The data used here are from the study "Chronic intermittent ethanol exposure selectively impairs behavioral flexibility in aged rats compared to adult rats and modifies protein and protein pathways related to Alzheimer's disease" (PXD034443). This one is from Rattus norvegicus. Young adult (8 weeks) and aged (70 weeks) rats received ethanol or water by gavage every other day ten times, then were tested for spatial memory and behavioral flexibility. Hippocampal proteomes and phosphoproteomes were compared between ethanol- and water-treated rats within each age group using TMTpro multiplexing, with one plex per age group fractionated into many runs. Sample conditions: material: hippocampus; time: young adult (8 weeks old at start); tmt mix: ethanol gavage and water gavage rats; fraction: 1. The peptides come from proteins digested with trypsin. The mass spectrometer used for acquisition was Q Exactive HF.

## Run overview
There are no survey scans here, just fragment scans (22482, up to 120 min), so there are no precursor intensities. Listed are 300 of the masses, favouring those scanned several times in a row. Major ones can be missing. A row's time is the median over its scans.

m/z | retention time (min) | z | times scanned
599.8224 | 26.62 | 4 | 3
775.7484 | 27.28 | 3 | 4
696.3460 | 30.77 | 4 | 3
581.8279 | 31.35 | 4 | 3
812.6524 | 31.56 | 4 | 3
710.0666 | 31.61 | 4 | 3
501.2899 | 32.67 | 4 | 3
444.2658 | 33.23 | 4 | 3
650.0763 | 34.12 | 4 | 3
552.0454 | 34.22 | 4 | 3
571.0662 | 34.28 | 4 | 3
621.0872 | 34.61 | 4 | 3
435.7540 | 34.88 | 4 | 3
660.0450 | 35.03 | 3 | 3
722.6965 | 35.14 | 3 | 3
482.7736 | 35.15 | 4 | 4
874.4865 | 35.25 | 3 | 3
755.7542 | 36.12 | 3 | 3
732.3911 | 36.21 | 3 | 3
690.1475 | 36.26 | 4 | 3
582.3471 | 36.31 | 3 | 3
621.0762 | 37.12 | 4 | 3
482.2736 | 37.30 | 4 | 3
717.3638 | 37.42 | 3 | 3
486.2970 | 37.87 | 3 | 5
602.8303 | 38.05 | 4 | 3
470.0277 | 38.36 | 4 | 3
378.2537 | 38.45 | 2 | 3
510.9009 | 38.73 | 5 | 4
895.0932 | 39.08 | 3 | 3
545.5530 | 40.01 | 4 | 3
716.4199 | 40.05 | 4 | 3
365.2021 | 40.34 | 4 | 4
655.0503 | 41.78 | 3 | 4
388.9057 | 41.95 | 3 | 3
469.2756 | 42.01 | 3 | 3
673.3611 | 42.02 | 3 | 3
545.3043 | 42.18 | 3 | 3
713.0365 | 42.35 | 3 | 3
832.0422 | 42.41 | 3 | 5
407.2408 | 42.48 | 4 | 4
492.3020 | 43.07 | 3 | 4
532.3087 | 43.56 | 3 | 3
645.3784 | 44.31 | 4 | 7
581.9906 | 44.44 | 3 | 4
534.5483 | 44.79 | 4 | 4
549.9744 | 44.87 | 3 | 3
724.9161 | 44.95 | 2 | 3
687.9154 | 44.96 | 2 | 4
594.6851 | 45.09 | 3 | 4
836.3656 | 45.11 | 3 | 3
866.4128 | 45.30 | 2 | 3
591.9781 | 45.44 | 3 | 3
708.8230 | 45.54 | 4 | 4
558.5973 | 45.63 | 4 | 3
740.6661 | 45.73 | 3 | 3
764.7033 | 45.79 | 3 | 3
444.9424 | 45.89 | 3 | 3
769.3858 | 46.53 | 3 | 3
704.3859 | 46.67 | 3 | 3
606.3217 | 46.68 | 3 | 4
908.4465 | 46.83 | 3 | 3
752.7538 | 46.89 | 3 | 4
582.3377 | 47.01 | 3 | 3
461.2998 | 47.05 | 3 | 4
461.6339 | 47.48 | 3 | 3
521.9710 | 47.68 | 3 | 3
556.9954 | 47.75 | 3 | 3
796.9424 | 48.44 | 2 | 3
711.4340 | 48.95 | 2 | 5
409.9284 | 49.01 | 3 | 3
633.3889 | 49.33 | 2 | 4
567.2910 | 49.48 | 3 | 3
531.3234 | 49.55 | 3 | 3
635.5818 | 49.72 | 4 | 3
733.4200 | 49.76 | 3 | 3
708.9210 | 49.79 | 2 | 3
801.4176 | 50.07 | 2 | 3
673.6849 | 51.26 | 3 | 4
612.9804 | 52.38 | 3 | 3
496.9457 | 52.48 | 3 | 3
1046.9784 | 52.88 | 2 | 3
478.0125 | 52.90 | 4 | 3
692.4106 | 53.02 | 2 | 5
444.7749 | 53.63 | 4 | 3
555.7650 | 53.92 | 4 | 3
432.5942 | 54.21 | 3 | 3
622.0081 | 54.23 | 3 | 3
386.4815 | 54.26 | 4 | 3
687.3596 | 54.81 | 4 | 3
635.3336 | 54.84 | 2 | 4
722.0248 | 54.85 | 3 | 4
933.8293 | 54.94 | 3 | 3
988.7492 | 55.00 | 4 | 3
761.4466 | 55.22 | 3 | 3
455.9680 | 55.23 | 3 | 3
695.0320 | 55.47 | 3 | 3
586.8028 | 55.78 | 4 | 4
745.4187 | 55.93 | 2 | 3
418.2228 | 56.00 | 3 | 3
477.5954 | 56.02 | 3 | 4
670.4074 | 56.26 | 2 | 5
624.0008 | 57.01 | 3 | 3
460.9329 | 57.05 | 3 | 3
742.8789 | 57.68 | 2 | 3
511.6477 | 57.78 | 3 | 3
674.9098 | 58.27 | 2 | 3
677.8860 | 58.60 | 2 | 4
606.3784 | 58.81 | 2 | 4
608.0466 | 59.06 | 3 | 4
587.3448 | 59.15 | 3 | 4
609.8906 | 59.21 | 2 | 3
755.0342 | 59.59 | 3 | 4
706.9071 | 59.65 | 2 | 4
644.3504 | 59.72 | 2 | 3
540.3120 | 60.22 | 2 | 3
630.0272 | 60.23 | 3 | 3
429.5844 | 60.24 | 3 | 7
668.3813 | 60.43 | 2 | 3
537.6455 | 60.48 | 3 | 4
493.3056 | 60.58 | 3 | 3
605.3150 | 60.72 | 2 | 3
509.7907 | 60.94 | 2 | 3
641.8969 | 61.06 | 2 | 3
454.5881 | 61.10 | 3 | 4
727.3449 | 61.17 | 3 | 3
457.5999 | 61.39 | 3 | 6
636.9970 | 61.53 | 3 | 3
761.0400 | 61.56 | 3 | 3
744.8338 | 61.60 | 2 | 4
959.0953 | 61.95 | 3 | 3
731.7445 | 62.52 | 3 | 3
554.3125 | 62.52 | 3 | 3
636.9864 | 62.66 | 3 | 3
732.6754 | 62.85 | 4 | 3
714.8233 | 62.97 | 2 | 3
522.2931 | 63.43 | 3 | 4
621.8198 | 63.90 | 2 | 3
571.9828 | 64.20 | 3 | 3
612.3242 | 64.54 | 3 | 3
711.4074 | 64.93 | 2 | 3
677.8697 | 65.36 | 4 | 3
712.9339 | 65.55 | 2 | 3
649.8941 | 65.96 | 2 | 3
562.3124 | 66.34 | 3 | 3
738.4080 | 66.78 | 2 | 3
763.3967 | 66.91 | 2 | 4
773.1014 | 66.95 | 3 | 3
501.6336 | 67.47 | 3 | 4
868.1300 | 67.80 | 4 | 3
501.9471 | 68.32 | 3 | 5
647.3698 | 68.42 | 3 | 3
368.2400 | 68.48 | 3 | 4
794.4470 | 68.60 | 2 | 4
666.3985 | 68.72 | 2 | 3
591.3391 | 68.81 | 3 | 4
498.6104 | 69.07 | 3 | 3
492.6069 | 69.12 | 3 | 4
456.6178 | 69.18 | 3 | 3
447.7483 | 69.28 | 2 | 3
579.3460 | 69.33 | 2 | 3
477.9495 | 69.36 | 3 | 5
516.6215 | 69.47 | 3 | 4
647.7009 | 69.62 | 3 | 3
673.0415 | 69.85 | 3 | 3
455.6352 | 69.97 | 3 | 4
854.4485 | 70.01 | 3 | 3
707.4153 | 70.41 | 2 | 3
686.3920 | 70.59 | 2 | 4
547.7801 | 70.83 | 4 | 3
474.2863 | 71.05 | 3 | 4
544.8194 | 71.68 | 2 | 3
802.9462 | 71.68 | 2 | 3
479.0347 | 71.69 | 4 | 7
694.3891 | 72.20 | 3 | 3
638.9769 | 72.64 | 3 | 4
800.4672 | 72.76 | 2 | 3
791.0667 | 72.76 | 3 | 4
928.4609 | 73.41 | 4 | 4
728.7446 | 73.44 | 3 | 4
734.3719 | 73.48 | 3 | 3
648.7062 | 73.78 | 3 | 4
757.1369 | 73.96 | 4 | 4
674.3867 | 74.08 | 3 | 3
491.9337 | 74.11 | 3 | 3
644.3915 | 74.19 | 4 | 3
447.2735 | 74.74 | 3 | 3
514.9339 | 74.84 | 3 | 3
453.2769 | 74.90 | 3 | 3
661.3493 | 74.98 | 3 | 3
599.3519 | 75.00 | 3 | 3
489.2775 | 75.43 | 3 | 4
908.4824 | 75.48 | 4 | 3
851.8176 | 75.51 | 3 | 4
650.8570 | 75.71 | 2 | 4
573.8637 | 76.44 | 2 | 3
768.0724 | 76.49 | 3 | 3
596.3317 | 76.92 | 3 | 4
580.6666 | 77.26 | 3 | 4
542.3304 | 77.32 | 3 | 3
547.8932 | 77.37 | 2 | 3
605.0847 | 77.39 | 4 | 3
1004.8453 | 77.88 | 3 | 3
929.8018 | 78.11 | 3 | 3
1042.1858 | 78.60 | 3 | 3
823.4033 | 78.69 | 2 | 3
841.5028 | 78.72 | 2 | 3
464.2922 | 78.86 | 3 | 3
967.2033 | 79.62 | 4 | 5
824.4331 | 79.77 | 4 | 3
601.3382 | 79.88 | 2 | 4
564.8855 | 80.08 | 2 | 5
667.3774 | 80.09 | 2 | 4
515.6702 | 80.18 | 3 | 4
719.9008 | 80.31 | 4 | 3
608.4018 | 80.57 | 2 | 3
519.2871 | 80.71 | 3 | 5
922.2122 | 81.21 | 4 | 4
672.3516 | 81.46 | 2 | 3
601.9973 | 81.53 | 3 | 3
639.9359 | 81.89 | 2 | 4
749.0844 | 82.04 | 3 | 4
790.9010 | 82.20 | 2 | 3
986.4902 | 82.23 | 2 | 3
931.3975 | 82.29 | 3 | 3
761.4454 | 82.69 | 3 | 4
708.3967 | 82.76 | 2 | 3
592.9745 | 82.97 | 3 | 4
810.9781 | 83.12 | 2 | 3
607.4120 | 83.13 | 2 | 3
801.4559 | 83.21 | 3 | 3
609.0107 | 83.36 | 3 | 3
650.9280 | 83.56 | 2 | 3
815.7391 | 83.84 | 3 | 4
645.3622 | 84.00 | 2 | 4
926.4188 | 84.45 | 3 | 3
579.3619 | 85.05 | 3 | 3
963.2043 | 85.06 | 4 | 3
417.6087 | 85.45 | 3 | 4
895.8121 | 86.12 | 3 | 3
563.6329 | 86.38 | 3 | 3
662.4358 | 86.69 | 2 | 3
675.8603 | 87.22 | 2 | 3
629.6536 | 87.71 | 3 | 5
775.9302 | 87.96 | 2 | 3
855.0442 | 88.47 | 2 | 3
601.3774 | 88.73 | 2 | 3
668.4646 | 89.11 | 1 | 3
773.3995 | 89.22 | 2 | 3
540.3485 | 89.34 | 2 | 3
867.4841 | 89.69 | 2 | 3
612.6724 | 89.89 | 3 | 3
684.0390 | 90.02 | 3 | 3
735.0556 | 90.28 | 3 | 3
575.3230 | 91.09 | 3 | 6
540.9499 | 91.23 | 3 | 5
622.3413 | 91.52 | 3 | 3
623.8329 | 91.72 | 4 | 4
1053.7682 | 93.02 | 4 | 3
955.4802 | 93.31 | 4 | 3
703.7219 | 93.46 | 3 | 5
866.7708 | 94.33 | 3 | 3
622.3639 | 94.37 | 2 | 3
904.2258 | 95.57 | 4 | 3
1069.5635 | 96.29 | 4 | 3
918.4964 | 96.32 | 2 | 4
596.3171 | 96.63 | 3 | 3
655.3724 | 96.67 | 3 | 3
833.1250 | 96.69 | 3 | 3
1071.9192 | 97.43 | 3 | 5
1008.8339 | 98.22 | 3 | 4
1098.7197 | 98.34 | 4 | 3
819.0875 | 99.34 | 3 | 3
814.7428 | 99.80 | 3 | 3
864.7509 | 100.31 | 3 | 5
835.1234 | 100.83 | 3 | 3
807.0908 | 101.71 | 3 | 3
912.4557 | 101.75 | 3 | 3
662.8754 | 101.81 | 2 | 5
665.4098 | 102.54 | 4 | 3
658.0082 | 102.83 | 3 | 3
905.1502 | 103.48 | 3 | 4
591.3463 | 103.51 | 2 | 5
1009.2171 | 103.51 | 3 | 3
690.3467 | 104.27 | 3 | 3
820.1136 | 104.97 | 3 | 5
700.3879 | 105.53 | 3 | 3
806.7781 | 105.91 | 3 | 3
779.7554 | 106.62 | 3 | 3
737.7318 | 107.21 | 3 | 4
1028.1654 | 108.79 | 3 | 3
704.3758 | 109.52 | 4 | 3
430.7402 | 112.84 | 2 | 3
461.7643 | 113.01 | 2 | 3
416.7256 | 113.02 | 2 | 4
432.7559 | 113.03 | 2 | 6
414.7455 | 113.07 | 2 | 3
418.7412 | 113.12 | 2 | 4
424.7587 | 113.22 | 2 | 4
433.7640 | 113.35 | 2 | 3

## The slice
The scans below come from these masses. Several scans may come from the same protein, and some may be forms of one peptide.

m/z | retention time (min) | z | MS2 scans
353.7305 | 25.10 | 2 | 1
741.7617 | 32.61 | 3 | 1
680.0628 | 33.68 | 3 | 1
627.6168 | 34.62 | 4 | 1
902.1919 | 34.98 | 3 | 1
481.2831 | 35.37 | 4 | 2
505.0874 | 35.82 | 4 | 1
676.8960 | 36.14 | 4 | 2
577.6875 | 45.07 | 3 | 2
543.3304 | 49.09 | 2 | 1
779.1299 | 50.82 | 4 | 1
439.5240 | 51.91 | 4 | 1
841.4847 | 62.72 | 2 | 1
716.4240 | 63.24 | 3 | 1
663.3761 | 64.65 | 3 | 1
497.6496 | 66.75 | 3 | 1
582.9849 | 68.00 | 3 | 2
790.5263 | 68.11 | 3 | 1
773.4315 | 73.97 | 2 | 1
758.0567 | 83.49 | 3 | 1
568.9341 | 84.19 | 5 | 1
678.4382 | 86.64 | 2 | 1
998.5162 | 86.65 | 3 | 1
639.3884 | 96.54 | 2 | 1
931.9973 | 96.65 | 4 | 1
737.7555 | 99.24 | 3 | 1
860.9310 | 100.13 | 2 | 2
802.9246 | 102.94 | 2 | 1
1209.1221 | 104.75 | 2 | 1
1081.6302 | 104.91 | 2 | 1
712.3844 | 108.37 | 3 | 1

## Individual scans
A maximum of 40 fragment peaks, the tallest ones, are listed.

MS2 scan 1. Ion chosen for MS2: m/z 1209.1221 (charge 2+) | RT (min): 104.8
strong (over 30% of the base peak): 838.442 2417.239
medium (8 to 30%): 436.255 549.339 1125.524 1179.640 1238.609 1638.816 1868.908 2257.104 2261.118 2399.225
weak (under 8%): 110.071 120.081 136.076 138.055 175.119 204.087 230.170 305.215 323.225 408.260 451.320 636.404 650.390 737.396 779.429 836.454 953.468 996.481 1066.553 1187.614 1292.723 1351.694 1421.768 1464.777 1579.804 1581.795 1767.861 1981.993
Call: [TMTpro]-MITEGC[Carbamidomethyl]EILLDTSQTFVR [0.99]
From: Ras-specific guanine nucleotide-releasing factor 1 (Rasgrf1, P28818)
Fragment annotation: F immonium (120.081), y1 (175.119), whole tag (305.215), a1 (408.260), b1 (436.255), b2 (549.339), b3 (650.390), y6 (737.396), b4 (779.429), b5 (836.454), y7 (838.442), y8 (953.468), b6 (996.481), y9 (1066.553), b7 (1125.524), y10 (1179.640), b8 (1238.609), y11 (1292.723), b9 (1351.694), y12 (1421.768), b10 (1464.777), b11 (1579.804), y13 (1581.795), y14 (1638.816), y16 (1868.908), y17 (1981.993), p (2417.239)

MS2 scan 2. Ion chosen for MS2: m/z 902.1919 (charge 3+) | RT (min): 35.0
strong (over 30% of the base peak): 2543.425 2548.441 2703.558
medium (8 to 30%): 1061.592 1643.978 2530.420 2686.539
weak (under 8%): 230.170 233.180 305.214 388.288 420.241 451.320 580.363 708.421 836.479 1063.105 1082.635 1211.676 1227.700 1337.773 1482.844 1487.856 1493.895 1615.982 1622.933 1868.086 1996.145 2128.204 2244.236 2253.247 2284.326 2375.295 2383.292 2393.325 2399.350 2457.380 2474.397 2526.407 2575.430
Call: [TMTpro]-DTK[TMTpro]EEK[TMTpro]PQQQEK[TMTpro] [0.99]
From: Neurofilament medium polypeptide (Nefm, P12839)
Fragment annotation: whole tag (305.214), b1 (420.241), y1 (451.320), y2 (580.363), y3 (708.421), y4 (836.479), y6 (1061.592), b10^2+ (1063.105), b4 (1082.635), b5 (1211.676), y7 (1493.895), a6 (1615.982), y8 (1622.933), b6 (1643.978)

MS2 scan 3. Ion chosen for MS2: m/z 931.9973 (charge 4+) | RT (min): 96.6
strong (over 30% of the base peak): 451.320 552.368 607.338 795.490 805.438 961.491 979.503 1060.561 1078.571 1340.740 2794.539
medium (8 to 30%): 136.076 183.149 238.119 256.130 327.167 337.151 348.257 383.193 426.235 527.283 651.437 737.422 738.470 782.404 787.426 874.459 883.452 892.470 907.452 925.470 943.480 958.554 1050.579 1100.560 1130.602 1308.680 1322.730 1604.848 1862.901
Call: unassigned

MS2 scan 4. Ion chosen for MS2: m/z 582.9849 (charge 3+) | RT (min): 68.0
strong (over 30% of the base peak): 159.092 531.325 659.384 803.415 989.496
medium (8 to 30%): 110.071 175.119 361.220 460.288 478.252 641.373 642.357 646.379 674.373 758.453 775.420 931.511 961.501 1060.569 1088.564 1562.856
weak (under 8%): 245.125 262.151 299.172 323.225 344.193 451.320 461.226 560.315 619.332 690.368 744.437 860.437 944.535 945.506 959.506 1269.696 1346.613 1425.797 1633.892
Call: [Acetyl]-AAHRPVEWVQAVVSR [0.99]
From: Neurofibromin (Nf1, P97526)
Fragment annotation: H immonium (110.071), W immonium (159.092), y1 (175.119), y2-NH3 (245.125), y2 (262.151), int. VQA (299.172), y3-NH3 (344.193), y3 (361.220), y4 (460.288), b4-NH3 (461.226), b4 (478.252), y5 (531.325), y6-H2O (641.373), y6-NH3 (642.357), a6 (646.379), y6 (659.384), b6 (674.373), y7 (758.453), a7 (775.420), b7 (803.415), y8 (944.535), a8 (961.501), b8 (989.496), a9 (1060.569), b9 (1088.564), y11 (1269.696), y12 (1425.797), y13 (1562.856), y14 (1633.892)

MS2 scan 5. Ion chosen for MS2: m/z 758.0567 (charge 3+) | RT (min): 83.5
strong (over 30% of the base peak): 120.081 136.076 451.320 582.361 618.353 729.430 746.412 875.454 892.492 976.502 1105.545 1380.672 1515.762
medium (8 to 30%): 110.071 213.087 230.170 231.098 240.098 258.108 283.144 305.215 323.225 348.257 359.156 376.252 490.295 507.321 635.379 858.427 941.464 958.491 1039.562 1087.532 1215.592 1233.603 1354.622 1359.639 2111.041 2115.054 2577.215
Call: [TMTpro]-ANQQETEQFYFMK[TMTpro] [0.99]
From: SLIT-ROBO Rho GTPase-activating protein 1 (Srgap1, F1M287)
Fragment annotation: F immonium (120.081), Y immonium (136.076), int. ET-H2O (213.087), int. ET (231.098), int. QE-H2O (240.098), int. QE (258.108), whole tag (305.215), a1 (348.257), int. QET (359.156), b1 (376.252), y1 (451.320), b2 (490.295), y2 (582.361), b3 (618.353), y3 (729.430), b4 (746.412), b5-NH3 (858.427), b5 (875.454), y4 (892.492), b6-H2O (958.491), b6 (976.502), y5 (1039.562), b7-H2O (1087.532), b7 (1105.545), b8-H2O (1215.592), b8 (1233.603), b9 (1380.672)

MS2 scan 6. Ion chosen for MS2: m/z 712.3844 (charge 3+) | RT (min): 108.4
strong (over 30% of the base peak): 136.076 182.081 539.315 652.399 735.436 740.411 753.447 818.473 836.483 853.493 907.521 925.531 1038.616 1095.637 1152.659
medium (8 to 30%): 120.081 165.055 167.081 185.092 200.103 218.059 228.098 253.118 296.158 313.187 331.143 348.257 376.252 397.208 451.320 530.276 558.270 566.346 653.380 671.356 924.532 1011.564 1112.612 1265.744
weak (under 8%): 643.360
Call: [TMTpro]-AYITTALGGLC[Carbamidomethyl]GLISSAY [0.99]
From: NADH dehydrogenase [ubiquinone] 1 alpha subcomplex subunit 11 (Ndufa11, Q80W89)
Fragment annotation: Y immonium (136.076), y1 (182.081), int. C[Carbamidomethyl]G (218.059), y2 (253.118), int. GLC[Carbamidomethyl] (331.143), a1 (348.257), b1 (376.252), b2 (539.315), b3 (652.399), b4-H2O (735.436), b4 (753.447), b5-H2O (836.483), b6-H2O (907.521), b6 (925.531), b7 (1038.616), b8 (1095.637), b9 (1152.659), b10 (1265.744)

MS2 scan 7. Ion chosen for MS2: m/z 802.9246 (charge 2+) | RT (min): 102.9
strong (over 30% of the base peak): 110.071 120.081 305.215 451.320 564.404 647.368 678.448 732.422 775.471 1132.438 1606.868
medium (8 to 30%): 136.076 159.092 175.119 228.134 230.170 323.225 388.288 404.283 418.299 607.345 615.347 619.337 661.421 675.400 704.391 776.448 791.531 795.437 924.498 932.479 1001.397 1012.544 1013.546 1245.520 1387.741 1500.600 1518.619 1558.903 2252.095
Call: unknown

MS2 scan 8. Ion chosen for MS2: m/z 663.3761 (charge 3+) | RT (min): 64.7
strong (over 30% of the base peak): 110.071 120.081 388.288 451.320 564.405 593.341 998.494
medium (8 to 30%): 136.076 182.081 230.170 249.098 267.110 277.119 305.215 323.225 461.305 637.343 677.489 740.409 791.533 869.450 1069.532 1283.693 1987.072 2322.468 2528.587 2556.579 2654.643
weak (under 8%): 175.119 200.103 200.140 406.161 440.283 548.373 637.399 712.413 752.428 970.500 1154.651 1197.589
Call: C[Carbamidomethyl]K[TMTpro]FEEAQNILK[TMTpro] [0.99]
From: E3 SUMO-protein ligase RanBP2 (Ranbp2, A0A8I5YC36)
Fragment annotation: F immonium (120.081), int. AQ (200.103), int. FE (277.119), whole tag (305.215), int. FEE (406.161), y1 (451.320), y2 (564.405), b2 (593.341), y3 (677.489), a3 (712.413), b3 (740.409), y4 (791.533), b4 (869.450), a5 (970.500), b5 (998.494), b6 (1069.532), b7 (1197.589)

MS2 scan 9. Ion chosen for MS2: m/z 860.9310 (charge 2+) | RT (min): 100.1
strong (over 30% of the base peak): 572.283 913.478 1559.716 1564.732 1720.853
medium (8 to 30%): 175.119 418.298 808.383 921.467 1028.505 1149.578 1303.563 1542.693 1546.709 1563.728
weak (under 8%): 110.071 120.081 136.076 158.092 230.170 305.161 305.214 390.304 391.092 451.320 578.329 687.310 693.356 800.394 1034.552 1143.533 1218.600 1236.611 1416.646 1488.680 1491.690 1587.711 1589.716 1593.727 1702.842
Call: [TMTpro]-LC[Carbamidomethyl]DDILDSYFR [0.99]
From: Metaxin (Mtx3, A0ABK0LPS2)
Fragment annotation: F immonium (120.081), Y immonium (136.076), y1-NH3 (158.092), y1 (175.119), y2-NH3 (305.161), whole tag (305.214), a1 (390.304), int. C[Carbamidomethyl]DD (391.092), b1 (418.298), y4 (572.283), b2 (578.329), y5 (687.310), b3 (693.356), y6 (800.394), b4 (808.383), y7 (913.478), b5 (921.467), y8 (1028.505), b6 (1034.552), y9 (1143.533), b7 (1149.578), b8-H2O (1218.600), b8 (1236.611), y10 (1303.563), p (1720.853)

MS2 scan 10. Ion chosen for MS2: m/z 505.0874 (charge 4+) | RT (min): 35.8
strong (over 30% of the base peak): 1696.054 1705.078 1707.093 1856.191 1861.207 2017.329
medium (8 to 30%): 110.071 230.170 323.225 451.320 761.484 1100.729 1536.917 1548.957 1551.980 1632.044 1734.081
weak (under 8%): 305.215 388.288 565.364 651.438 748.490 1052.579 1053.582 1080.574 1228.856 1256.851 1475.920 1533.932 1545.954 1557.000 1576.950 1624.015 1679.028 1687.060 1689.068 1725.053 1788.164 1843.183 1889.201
Call: [TMTpro]-K[TMTpro]SK[TMTpro]PVNK[TMTpro] [0.90]
From: snRNP core protein D2 (Snrpd2, A0ABK0LAP5)
Fragment annotation: whole tag (305.215), y1 (451.320), y2 (565.364), y4 (761.484), a3 (1228.856), b3 (1256.851), p (2017.329)

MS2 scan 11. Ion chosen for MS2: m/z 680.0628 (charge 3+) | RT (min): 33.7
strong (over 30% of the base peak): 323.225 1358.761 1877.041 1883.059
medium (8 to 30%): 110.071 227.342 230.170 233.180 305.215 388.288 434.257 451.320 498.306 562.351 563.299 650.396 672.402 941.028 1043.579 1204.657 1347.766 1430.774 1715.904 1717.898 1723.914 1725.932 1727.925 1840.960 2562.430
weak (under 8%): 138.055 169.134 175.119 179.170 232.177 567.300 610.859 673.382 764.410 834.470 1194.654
Call: [TMTpro]-EEK[TMTpro]PQQQE[Dehydrated]K[TMTpro] [0.90]
From: Neurofilament medium polypeptide (Nefm, P12839)
Fragment annotation: whole tag (305.215), b1 (434.257), y1 (451.320), b3^2+ (498.306), y2 (562.351), b2 (563.299), b5^2+ (610.859), y3-H2O (672.402), y3-NH3 (673.382), y6 (1043.579)

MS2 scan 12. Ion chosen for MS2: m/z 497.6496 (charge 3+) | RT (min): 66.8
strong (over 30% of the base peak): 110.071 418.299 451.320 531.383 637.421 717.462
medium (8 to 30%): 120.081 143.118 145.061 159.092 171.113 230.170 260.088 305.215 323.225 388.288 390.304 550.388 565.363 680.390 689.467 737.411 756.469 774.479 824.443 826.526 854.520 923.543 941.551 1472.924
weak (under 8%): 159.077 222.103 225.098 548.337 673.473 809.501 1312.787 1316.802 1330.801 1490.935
Call: [TMTpro]-ILWHSVK[TMTpro] [0.99]
From: E3 SUMO-protein ligase RanBP2 (Ranbp2, A0A8I5YC36)
Fragment annotation: H immonium (110.071), W immonium (159.092), int. HS (225.098), whole tag (305.215), a1 (390.304), b1 (418.299), y1 (451.320), b2 (531.383), y2 (550.388), y3 (637.421), a3 (689.467), b3 (717.462), y4-H2O (756.469), y4 (774.479), a4 (826.526), b4 (854.520), b5-H2O (923.543), b5 (941.551), p (1490.935)

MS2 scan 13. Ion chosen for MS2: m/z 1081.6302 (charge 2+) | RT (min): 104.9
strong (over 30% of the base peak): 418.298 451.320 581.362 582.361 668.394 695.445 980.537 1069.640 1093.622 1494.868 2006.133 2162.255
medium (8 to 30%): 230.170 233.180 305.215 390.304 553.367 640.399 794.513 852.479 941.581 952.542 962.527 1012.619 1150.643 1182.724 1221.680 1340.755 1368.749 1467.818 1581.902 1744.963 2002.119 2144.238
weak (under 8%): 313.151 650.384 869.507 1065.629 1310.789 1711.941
Call: [TMTpro]-LYSPSQIGAFVLMK[TMTpro] [0.99]
From: Stress-70 protein, mitochondrial (Hspa9, P48721)
Fragment annotation: whole tag (305.215), int. PSQ (313.151), a1 (390.304), b1 (418.298), y1 (451.320), a2 (553.367), b2 (581.362), y2 (582.361), a3 (640.399), b3-H2O (650.384), b3 (668.394), y3 (695.445), y4 (794.513), b5 (852.479), y5 (941.581), a6 (952.542), b6-H2O (962.527), b6 (980.537), y6 (1012.619), a7 (1065.629), y7 (1069.640), b7 (1093.622), b8 (1150.643), y8 (1182.724), b9 (1221.680), y9 (1310.789), a10 (1340.755), b10 (1368.749), b11 (1467.818), y11 (1494.868), y12 (1581.902), b13 (1711.941), y13 (1744.963), p (2162.255)

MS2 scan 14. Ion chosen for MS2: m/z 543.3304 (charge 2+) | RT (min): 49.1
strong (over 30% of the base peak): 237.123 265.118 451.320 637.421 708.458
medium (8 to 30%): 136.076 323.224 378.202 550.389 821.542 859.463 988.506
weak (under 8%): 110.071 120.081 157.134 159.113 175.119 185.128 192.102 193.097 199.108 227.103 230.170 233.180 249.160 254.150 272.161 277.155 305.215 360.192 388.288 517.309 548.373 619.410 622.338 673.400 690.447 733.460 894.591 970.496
Call: TYLASVK[TMTpro] [0.99]
From: Myc box-dependent-interacting protein 1 (Bin1, O08839)
Fragment annotation: Y immonium (136.076), int. LA-CO (157.134), int. LA (185.128), a2 (237.123), int. YL-CO (249.160), int. LAS-H2O (254.150), b2 (265.118), int. LAS (272.161), int. YL (277.155), whole tag (305.215), b3-H2O (360.192), b3 (378.202), y1 (451.320), y2 (550.389), y3-H2O (619.410), y3 (637.421), y4-H2O (690.447), y4 (708.458), y5 (821.542)

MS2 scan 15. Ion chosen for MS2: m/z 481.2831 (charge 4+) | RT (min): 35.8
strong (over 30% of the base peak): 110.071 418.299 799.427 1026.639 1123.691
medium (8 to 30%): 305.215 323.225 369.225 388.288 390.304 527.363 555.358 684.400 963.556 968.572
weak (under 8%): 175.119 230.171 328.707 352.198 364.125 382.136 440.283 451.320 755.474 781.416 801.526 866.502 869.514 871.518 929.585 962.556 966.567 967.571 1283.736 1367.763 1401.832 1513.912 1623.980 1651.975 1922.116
Call: [TMTpro]-LHEDPPQK[TMTpro]PPR [0.99]
From: Ankyrin repeat and sterile alpha motif domain-containing protein 1B (Anks1b, P0C6S7)
Fragment annotation: H immonium (110.071), y1 (175.119), whole tag (305.215), y3-NH3 (352.198), int. HED-H2O (364.125), y3 (369.225), int. HED (382.136), a1 (390.304), b1 (418.299), a2 (527.363), b2 (555.358), b3 (684.400), int. PPQK[TMTpro] (755.474), b4-H2O (781.416), b4 (799.427), y4 (801.526), y5 (929.585), y6 (1026.639), y7 (1123.691), y9 (1367.763), p (1922.116)

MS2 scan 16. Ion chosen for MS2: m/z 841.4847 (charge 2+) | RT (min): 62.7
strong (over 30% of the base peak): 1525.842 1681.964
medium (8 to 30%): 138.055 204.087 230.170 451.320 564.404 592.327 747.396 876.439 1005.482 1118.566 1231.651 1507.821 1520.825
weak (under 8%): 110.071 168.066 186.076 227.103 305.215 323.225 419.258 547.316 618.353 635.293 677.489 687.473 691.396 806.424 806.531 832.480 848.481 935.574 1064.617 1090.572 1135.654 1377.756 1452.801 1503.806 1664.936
Call: [TMTpro]-NQAEEELIK[TMTpro] [0.99]
From: Myc box-dependent-interacting protein 1 (Bin1, O08839)
Fragment annotation: whole tag (305.215), b1 (419.258), y1 (451.320), b2 (547.316), y2 (564.404), b3 (618.353), y3 (677.489), b4 (747.396), y4 (806.531), p-H2O^2+ (832.480), b5 (876.439), y5 (935.574), b6 (1005.482), y6 (1064.617), a7 (1090.572), b7 (1118.566), y7 (1135.654), b8 (1231.651), p (1681.964)

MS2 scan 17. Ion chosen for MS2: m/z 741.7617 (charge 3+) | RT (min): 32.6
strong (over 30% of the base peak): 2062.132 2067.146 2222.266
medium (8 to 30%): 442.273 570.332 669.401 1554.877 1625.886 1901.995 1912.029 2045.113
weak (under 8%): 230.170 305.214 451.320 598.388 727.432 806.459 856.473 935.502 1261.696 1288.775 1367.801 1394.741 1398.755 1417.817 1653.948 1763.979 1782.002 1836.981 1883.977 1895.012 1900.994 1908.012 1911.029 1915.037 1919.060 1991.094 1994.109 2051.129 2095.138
Call: [TMTpro]-HQVHEK[TMTpro]EEFK[TMTpro] [0.99]
From: Neurofibromin (Nf1, P97526)
Fragment annotation: whole tag (305.214), b1 (442.273), y1 (451.320), b2 (570.332), y2 (598.388), b3 (669.401), y3 (727.432), b4 (806.459), y4 (856.473), b5 (935.502), y5 (1288.775), b6 (1367.801), y6 (1417.817), y7 (1554.877), b8 (1625.886), y8 (1653.948), y9-H2O (1763.979), y9 (1782.002)

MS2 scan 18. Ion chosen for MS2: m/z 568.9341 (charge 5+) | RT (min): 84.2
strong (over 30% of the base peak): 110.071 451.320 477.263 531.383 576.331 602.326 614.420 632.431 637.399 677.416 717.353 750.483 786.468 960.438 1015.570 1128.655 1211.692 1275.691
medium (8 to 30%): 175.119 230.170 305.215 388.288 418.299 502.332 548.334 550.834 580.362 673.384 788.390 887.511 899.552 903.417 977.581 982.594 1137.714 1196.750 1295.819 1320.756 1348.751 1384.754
Call: [TMTpro]-GDVPILTTEDSIVSK[TMTpro]PEK[TMTpro] [0.99]
From: Metaxin (Mtx3, A0ABK0LPS2)
Fragment annotation: whole tag (305.215), y1 (451.320), b2 (477.263), a3 (548.334), b3 (576.331), y2 (580.362), b4 (673.384), y3 (677.416), b5 (786.468), b6 (899.552), b7-H2O (982.594), y5 (1196.750), y6 (1295.819)

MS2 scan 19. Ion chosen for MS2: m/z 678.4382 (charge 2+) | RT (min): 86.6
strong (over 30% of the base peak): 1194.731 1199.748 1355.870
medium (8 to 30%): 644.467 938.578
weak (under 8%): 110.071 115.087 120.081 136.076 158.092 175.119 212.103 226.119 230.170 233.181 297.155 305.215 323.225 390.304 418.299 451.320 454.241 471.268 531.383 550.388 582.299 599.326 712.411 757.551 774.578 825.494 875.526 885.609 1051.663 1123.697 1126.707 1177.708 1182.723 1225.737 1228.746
Call: [TMTpro]-LLLLQPQAR [0.99]
From: Semaphorin 4B (Sema4b, F1LSV0)
Fragment annotation: y1-NH3 (158.092), y1 (175.119), int. PQA (297.155), whole tag (305.215), a1 (390.304), b1 (418.299), y4-NH3 (454.241), y4 (471.268), b2 (531.383), y5-NH3 (582.299), y5 (599.326), b3 (644.467), y6 (712.411), b4 (757.551), y7 (825.494), b5 (885.609), y8 (938.578), p (1355.870)

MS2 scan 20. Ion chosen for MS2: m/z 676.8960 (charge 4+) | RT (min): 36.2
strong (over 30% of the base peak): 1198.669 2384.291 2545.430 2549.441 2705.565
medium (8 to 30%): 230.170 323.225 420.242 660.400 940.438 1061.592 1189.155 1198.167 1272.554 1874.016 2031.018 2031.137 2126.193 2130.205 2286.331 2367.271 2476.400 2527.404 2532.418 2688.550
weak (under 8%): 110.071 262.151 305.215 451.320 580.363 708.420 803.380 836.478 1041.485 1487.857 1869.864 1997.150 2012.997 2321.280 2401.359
The same neutral mass as scan 2, in a different charge state. Shared peaks include that scan's b1, y1, y2, y3, y4 and y6.
Call: [TMTpro]-DTK[TMTpro]EEK[TMTpro]PQQQEK[TMTpro] [0.90]
From: Neurofilament medium polypeptide (Nefm, P12839)
Fragment annotation: whole tag (305.215), b1 (420.242), y1 (451.320), y2 (580.363), y3 (708.420), y4 (836.478), y6 (1061.592), b9 (1997.150)

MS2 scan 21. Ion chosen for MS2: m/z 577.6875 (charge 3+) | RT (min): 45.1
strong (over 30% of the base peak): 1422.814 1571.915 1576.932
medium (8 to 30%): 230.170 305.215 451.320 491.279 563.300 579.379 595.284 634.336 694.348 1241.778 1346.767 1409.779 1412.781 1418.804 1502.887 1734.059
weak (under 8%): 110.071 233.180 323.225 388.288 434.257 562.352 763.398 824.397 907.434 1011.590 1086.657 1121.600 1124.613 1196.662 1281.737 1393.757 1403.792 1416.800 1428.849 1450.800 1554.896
Call: [TMTpro]-ADIK[TMTpro]EDK[TMTpro] [0.85]
From: Myelin expression factor 2 (Myef2, A0A0G2K402)
Fragment annotation: whole tag (305.215), y1 (451.320), b2 (491.279)

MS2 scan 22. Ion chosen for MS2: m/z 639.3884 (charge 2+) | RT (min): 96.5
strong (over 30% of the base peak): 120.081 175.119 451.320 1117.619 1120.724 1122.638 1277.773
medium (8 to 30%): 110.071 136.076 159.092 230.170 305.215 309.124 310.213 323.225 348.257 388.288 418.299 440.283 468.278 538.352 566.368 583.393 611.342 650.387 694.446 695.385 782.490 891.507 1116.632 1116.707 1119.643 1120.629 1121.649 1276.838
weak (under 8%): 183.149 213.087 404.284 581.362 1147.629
Call: [TMTpro]-GFWPVLVR [0.55] / [TMTpro]-M[Oxidation]SRPVVLR [0.35]
From: RCG56853, isoform CRA_a (Slc25a53, A6KNU8), if the peptide is right
Fragment annotation for the leading candidate: F immonium (120.081), W immonium (159.092), y1 (175.119), whole tag (305.215), y5-NH3 (566.368), y5 (583.393), b3 (695.385), b5 (891.507), p (1277.773)

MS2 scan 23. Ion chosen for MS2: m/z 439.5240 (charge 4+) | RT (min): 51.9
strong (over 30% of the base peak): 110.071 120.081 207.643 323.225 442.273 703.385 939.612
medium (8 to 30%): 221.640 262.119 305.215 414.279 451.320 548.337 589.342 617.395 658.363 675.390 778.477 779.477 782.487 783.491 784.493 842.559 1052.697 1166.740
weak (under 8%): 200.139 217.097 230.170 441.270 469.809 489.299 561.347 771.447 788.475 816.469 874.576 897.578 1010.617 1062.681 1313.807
Call: no reliable match

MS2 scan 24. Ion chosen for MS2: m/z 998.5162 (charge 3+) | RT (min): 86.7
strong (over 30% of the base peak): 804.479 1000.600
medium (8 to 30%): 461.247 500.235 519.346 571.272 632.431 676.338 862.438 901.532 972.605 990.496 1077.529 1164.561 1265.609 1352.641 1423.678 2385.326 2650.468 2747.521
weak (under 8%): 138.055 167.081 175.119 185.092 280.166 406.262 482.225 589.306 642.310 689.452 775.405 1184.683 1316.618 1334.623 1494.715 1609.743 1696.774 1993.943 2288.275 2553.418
Call: [TMTpro]-TLLGDPVPSLSDAASTSSQSVSQSQAR [0.99]
From: ArfGAP with FG repeats 2 (Agfg2, A0A8I5ZV55)
Fragment annotation: int. PS-H2O (167.081), y1 (175.119), int. PS (185.092), b1 (406.262), y4 (461.247), int. PSLSD (500.235), b2 (519.346), int. PSLSDA (571.272), y5 (589.306), b3 (632.431), y6 (676.338), b4 (689.452), y7 (775.405), b5 (804.479), y8 (862.438), b6 (901.532), a7 (972.605), y9 (990.496), b7 (1000.600), y10 (1077.529), y11 (1164.561), b9 (1184.683), y12 (1265.609), y13-H2O (1334.623), y13 (1352.641), y14 (1423.678), y15 (1494.715), y16 (1609.743), y17 (1696.774), y20 (1993.943)

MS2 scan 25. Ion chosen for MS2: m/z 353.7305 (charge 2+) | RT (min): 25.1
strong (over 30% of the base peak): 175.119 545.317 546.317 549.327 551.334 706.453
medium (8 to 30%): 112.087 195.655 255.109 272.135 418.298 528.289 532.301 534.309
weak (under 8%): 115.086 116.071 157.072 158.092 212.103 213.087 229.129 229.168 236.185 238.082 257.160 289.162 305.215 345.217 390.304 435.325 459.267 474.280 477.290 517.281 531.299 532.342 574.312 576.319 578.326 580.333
Call: unidentified

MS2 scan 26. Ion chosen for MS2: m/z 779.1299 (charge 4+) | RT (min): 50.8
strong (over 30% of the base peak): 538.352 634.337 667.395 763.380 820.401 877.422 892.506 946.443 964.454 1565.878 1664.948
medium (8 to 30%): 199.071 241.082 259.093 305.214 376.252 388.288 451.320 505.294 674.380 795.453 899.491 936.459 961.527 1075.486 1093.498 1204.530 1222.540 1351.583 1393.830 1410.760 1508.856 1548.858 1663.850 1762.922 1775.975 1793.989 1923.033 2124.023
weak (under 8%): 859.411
Call: [TMTpro]-AEEEGGSEEEVGDK[TMTpro]S[Phospho]PQESK[TMTpro] [0.99]
From: Neurofilament medium polypeptide (Nefm, P12839)
Fragment annotation: int. EE-H2O (241.082), int. EE (259.093), whole tag (305.214), b1 (376.252), y1 (451.320), b2 (505.294), y2 (538.352), b3 (634.337), y3 (667.395), b4 (763.380), y4 (795.453), b5 (820.401), b6-H2O (859.411), b6 (877.422), y5 (892.506), a7 (936.459), b7-H2O (946.443), y6-H3PO4 (961.527), b7 (964.454), b8-H2O (1075.486), b8 (1093.498), b9-H2O (1204.530), b9 (1222.540), b10 (1351.583), y7-H3PO4 (1393.830), y8-H3PO4 (1508.856), y9-H3PO4 (1565.878), y9 (1663.850), y10-H3PO4 (1664.948), y10 (1762.922), y11-H3PO4 (1793.989), y12-H3PO4 (1923.033), b15-H3PO4 (2124.023)

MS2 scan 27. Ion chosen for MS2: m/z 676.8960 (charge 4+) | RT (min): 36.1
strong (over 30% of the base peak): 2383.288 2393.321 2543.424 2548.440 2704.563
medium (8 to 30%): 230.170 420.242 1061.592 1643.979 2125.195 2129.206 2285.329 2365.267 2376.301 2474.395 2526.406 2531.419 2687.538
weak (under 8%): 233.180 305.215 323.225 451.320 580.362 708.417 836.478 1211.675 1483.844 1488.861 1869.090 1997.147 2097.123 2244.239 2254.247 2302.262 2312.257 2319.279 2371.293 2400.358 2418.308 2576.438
Same precursor as scan 20 and at about the same time. The peaks in common include that scan's b1, b9, y1, y2, y3, y4 and y6.
Call: [TMTpro]-DTK[TMTpro]EEK[TMTpro]PQQQEK[TMTpro] [0.99]
From: Neurofilament medium polypeptide (Nefm, P12839)
Fragment annotation: whole tag (305.215), b1 (420.242), y1 (451.320), y2 (580.362), y3 (708.417), y4 (836.478), y6 (1061.592), b5 (1211.675), b6 (1643.979), b8 (1869.090), b9 (1997.147), b10 (2125.195), b11 (2254.247), y11 (2285.329), p (2704.563)

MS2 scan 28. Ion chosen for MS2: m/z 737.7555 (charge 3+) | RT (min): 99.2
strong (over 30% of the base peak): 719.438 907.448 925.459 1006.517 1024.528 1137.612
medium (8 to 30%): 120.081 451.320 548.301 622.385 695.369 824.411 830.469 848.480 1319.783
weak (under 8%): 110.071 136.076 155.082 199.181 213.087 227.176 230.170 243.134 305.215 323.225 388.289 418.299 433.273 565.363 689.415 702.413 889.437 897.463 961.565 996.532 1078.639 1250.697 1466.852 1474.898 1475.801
Call: [TMTpro]-QDFETVLLLEPGNK[TMTpro] [0.99]
From: RNA polymerase II-associated protein 3 (Rpap3, Q68FQ7)
Fragment annotation: F immonium (120.081), int. PG (155.082), int. LL-CO (199.181), int. LL (227.176), int. LE (243.134), whole tag (305.215), b1 (433.273), y1 (451.320), b2 (548.301), y2 (565.363), y3 (622.385), b3 (695.369), y4-NH3 (702.413), y4 (719.438), b4 (824.411), y5-H2O (830.469), y5 (848.480), a5 (897.463), b5-H2O (907.448), b5 (925.459), y6 (961.565), a6 (996.532), b6-H2O (1006.517), b6 (1024.528), b7 (1137.612), b8 (1250.697), b10-NH3 (1475.801)

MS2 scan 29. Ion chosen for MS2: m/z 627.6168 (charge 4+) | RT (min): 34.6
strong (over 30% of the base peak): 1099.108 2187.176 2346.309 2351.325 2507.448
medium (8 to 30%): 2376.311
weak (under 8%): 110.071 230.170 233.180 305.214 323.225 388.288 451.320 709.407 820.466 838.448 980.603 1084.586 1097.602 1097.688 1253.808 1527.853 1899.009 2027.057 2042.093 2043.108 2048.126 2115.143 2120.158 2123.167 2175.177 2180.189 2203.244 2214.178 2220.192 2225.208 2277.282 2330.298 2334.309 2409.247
Call: [TMTpro]-AGK[TMTpro]DEQK[TMTpro]EEEK[TMTpro] [0.90]
From: Neurofilament medium polypeptide (Nefm, P12839)
Fragment annotation: whole tag (305.214), y1 (451.320), y3 (709.407), y4 (838.448), b4 (980.603), y7 (1527.853), p (2507.448)

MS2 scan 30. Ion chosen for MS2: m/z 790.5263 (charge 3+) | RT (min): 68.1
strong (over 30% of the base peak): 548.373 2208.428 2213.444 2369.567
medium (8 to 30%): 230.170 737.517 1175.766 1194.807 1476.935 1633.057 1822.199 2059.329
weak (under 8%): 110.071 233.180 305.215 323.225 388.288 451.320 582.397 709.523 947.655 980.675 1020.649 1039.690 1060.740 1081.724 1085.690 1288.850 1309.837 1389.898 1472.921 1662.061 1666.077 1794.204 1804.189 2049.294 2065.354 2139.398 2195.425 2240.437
Call: [TMTpro]-K[TMTpro]PIIDITK[TMTpro]PK[TMTpro] [0.99]
From: Leucine zipper transcription factor-like protein 1 (Lztfl1, Q562C6)
Fragment annotation: whole tag (305.215), y1 (451.320), y2 (548.373), a1 (709.523), b1 (737.517), b3 (947.655), y3 (980.675), b4 (1060.740), y4 (1081.724), b5 (1175.766), y5 (1194.807), b6 (1288.850), y6 (1309.837), b7 (1389.898), y9 (1633.057), a8 (1794.204), b8-H2O (1804.189), b8 (1822.199), p (2369.567)

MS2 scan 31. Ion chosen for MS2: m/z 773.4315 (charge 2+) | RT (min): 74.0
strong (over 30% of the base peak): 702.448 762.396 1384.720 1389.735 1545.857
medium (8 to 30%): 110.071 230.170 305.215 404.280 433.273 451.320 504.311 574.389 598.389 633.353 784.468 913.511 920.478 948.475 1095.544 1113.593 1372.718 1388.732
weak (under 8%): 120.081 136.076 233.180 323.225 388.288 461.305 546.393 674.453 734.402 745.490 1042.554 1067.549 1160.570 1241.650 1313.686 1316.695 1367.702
Call: [TMTpro]-QAEEWFK[TMTpro] [0.99]
From: Neurofilament medium polypeptide (Nefm, P12839)
Fragment annotation: F immonium (120.081), whole tag (305.215), b1 (433.273), y1 (451.320), b2 (504.311), y2 (598.389), b3 (633.353), a4 (734.402), b4 (762.396), y3 (784.468), y4 (913.511), a5 (920.478), b5 (948.475), y5 (1042.554), a6 (1067.549), b6 (1095.544), y6 (1113.593), p (1545.857)

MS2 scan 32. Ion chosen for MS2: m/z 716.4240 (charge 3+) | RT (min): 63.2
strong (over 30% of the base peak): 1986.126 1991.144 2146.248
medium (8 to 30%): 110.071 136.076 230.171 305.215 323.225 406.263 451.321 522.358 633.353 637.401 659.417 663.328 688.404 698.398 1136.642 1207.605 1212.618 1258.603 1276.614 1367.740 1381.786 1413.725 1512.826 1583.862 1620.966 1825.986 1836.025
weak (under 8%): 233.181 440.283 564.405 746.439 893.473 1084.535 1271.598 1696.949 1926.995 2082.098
Call: [TMTpro]-TEGK[TMTpro]VEEMAIK[TMTpro] [0.90]
From: Neurofilament medium polypeptide (Nefm, P12839)
Fragment annotation: whole tag (305.215), b1 (406.263), y1 (451.321), y2 (564.405), b7 (1381.786), b8 (1512.826), b9 (1583.862), b10 (1696.949)

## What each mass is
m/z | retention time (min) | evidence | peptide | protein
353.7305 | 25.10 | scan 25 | unassigned | -
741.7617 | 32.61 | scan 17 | [TMTpro]-HQVHEK[TMTpro]EEFK[TMTpro] | Nf1
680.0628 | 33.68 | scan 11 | [TMTpro]-EEK[TMTpro]PQQQE[Dehydrated]K[TMTpro] | Nefm
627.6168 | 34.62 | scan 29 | [TMTpro]-AGK[TMTpro]DEQK[TMTpro]EEEK[TMTpro] | Nefm
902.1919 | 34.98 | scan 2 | [TMTpro]-DTK[TMTpro]EEK[TMTpro]PQQQEK[TMTpro] | Nefm
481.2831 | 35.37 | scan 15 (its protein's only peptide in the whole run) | [TMTpro]-LHEDPPQK[TMTpro]PPR | Anks1b (rests on one peptide)
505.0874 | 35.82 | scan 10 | [TMTpro]-K[TMTpro]SK[TMTpro]PVNK[TMTpro] | Snrpd2
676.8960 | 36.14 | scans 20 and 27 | [TMTpro]-DTK[TMTpro]EEK[TMTpro]PQQQEK[TMTpro] | Nefm
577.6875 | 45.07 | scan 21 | [TMTpro]-ADIK[TMTpro]EDK[TMTpro] | Myef2
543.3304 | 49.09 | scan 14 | TYLASVK[TMTpro] | Bin1
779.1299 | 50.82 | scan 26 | [TMTpro]-AEEEGGSEEEVGDK[TMTpro]S[Phospho]PQESK[TMTpro] | Nefm
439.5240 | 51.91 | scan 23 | unassigned | -
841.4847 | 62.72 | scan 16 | [TMTpro]-NQAEEELIK[TMTpro] | Bin1
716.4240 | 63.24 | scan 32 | [TMTpro]-TEGK[TMTpro]VEEMAIK[TMTpro] | Nefm
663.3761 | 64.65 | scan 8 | C[Carbamidomethyl]K[TMTpro]FEEAQNILK[TMTpro] | Ranbp2
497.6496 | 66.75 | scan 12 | [TMTpro]-ILWHSVK[TMTpro] | Ranbp2
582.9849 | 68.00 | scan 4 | [Acetyl]-AAHRPVEWVQAVVSR | Nf1
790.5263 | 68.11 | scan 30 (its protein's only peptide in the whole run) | [TMTpro]-K[TMTpro]PIIDITK[TMTpro]PK[TMTpro] | Lztfl1 (rests on one peptide)
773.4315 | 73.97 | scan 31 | [TMTpro]-QAEEWFK[TMTpro] | Nefm
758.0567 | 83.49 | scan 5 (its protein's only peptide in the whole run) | [TMTpro]-ANQQETEQFYFMK[TMTpro] | Srgap1 (rests on one peptide)
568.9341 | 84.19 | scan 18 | [TMTpro]-GDVPILTTEDSIVSK[TMTpro]PEK[TMTpro] | Mtx3
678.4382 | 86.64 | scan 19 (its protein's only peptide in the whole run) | [TMTpro]-LLLLQPQAR | Sema4b (rests on one peptide)
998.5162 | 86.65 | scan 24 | [TMTpro]-TLLGDPVPSLSDAASTSSQSVSQSQAR | Agfg2
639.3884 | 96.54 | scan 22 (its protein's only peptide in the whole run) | [TMTpro]-GFWPVLVR (uncertain) | Slc25a53, if the peptide is right (rests on one peptide)
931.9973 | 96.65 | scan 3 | unassigned | -
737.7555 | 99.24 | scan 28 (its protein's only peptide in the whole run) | [TMTpro]-QDFETVLLLEPGNK[TMTpro] | Rpap3 (rests on one peptide)
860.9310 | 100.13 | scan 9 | [TMTpro]-LC[Carbamidomethyl]DDILDSYFR | Mtx3
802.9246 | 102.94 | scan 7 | unassigned | -
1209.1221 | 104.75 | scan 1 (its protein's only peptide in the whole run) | [TMTpro]-MITEGC[Carbamidomethyl]EILLDTSQTFVR | Rasgrf1 (rests on one peptide)
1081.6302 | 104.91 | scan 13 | [TMTpro]-LYSPSQIGAFVLMK[TMTpro] | Hspa9
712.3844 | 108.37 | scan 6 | [TMTpro]-AYITTALGGLC[Carbamidomethyl]GLISSAY | Ndufa11

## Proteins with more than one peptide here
- Scans 2, 11, 20, 26, 27, 29, 31 and 32: 6 peptides of Neurofilament medium polypeptide (Nefm, P12839). These scans cover residues 286-292, 581-591, 622-632, 691-702 and 707-726 of its 846 residues.
- Scans 4 and 17: 2 peptides of Neurofibromin (Nf1, P97526). These scans cover residues 2-16 and 1557-1566 of its 2820 residues.
- Scans 8 and 12: 2 peptides of E3 SUMO-protein ligase RanBP2 (Ranbp2, A0A8I5YC36). These scans cover residues 1290-1300 and 2850-2856 of its 3114 residues.
- Scans 9 and 18: 2 peptides of Metaxin (Mtx3, A0ABK0LPS2). These scans cover residues 51-68 and 232-242 of its 311 residues.
- Scans 14 and 16: 2 peptides of Myc box-dependent-interacting protein 1 (Bin1, O08839). These scans cover residues 67-73 and 203-211 of its 588 residues.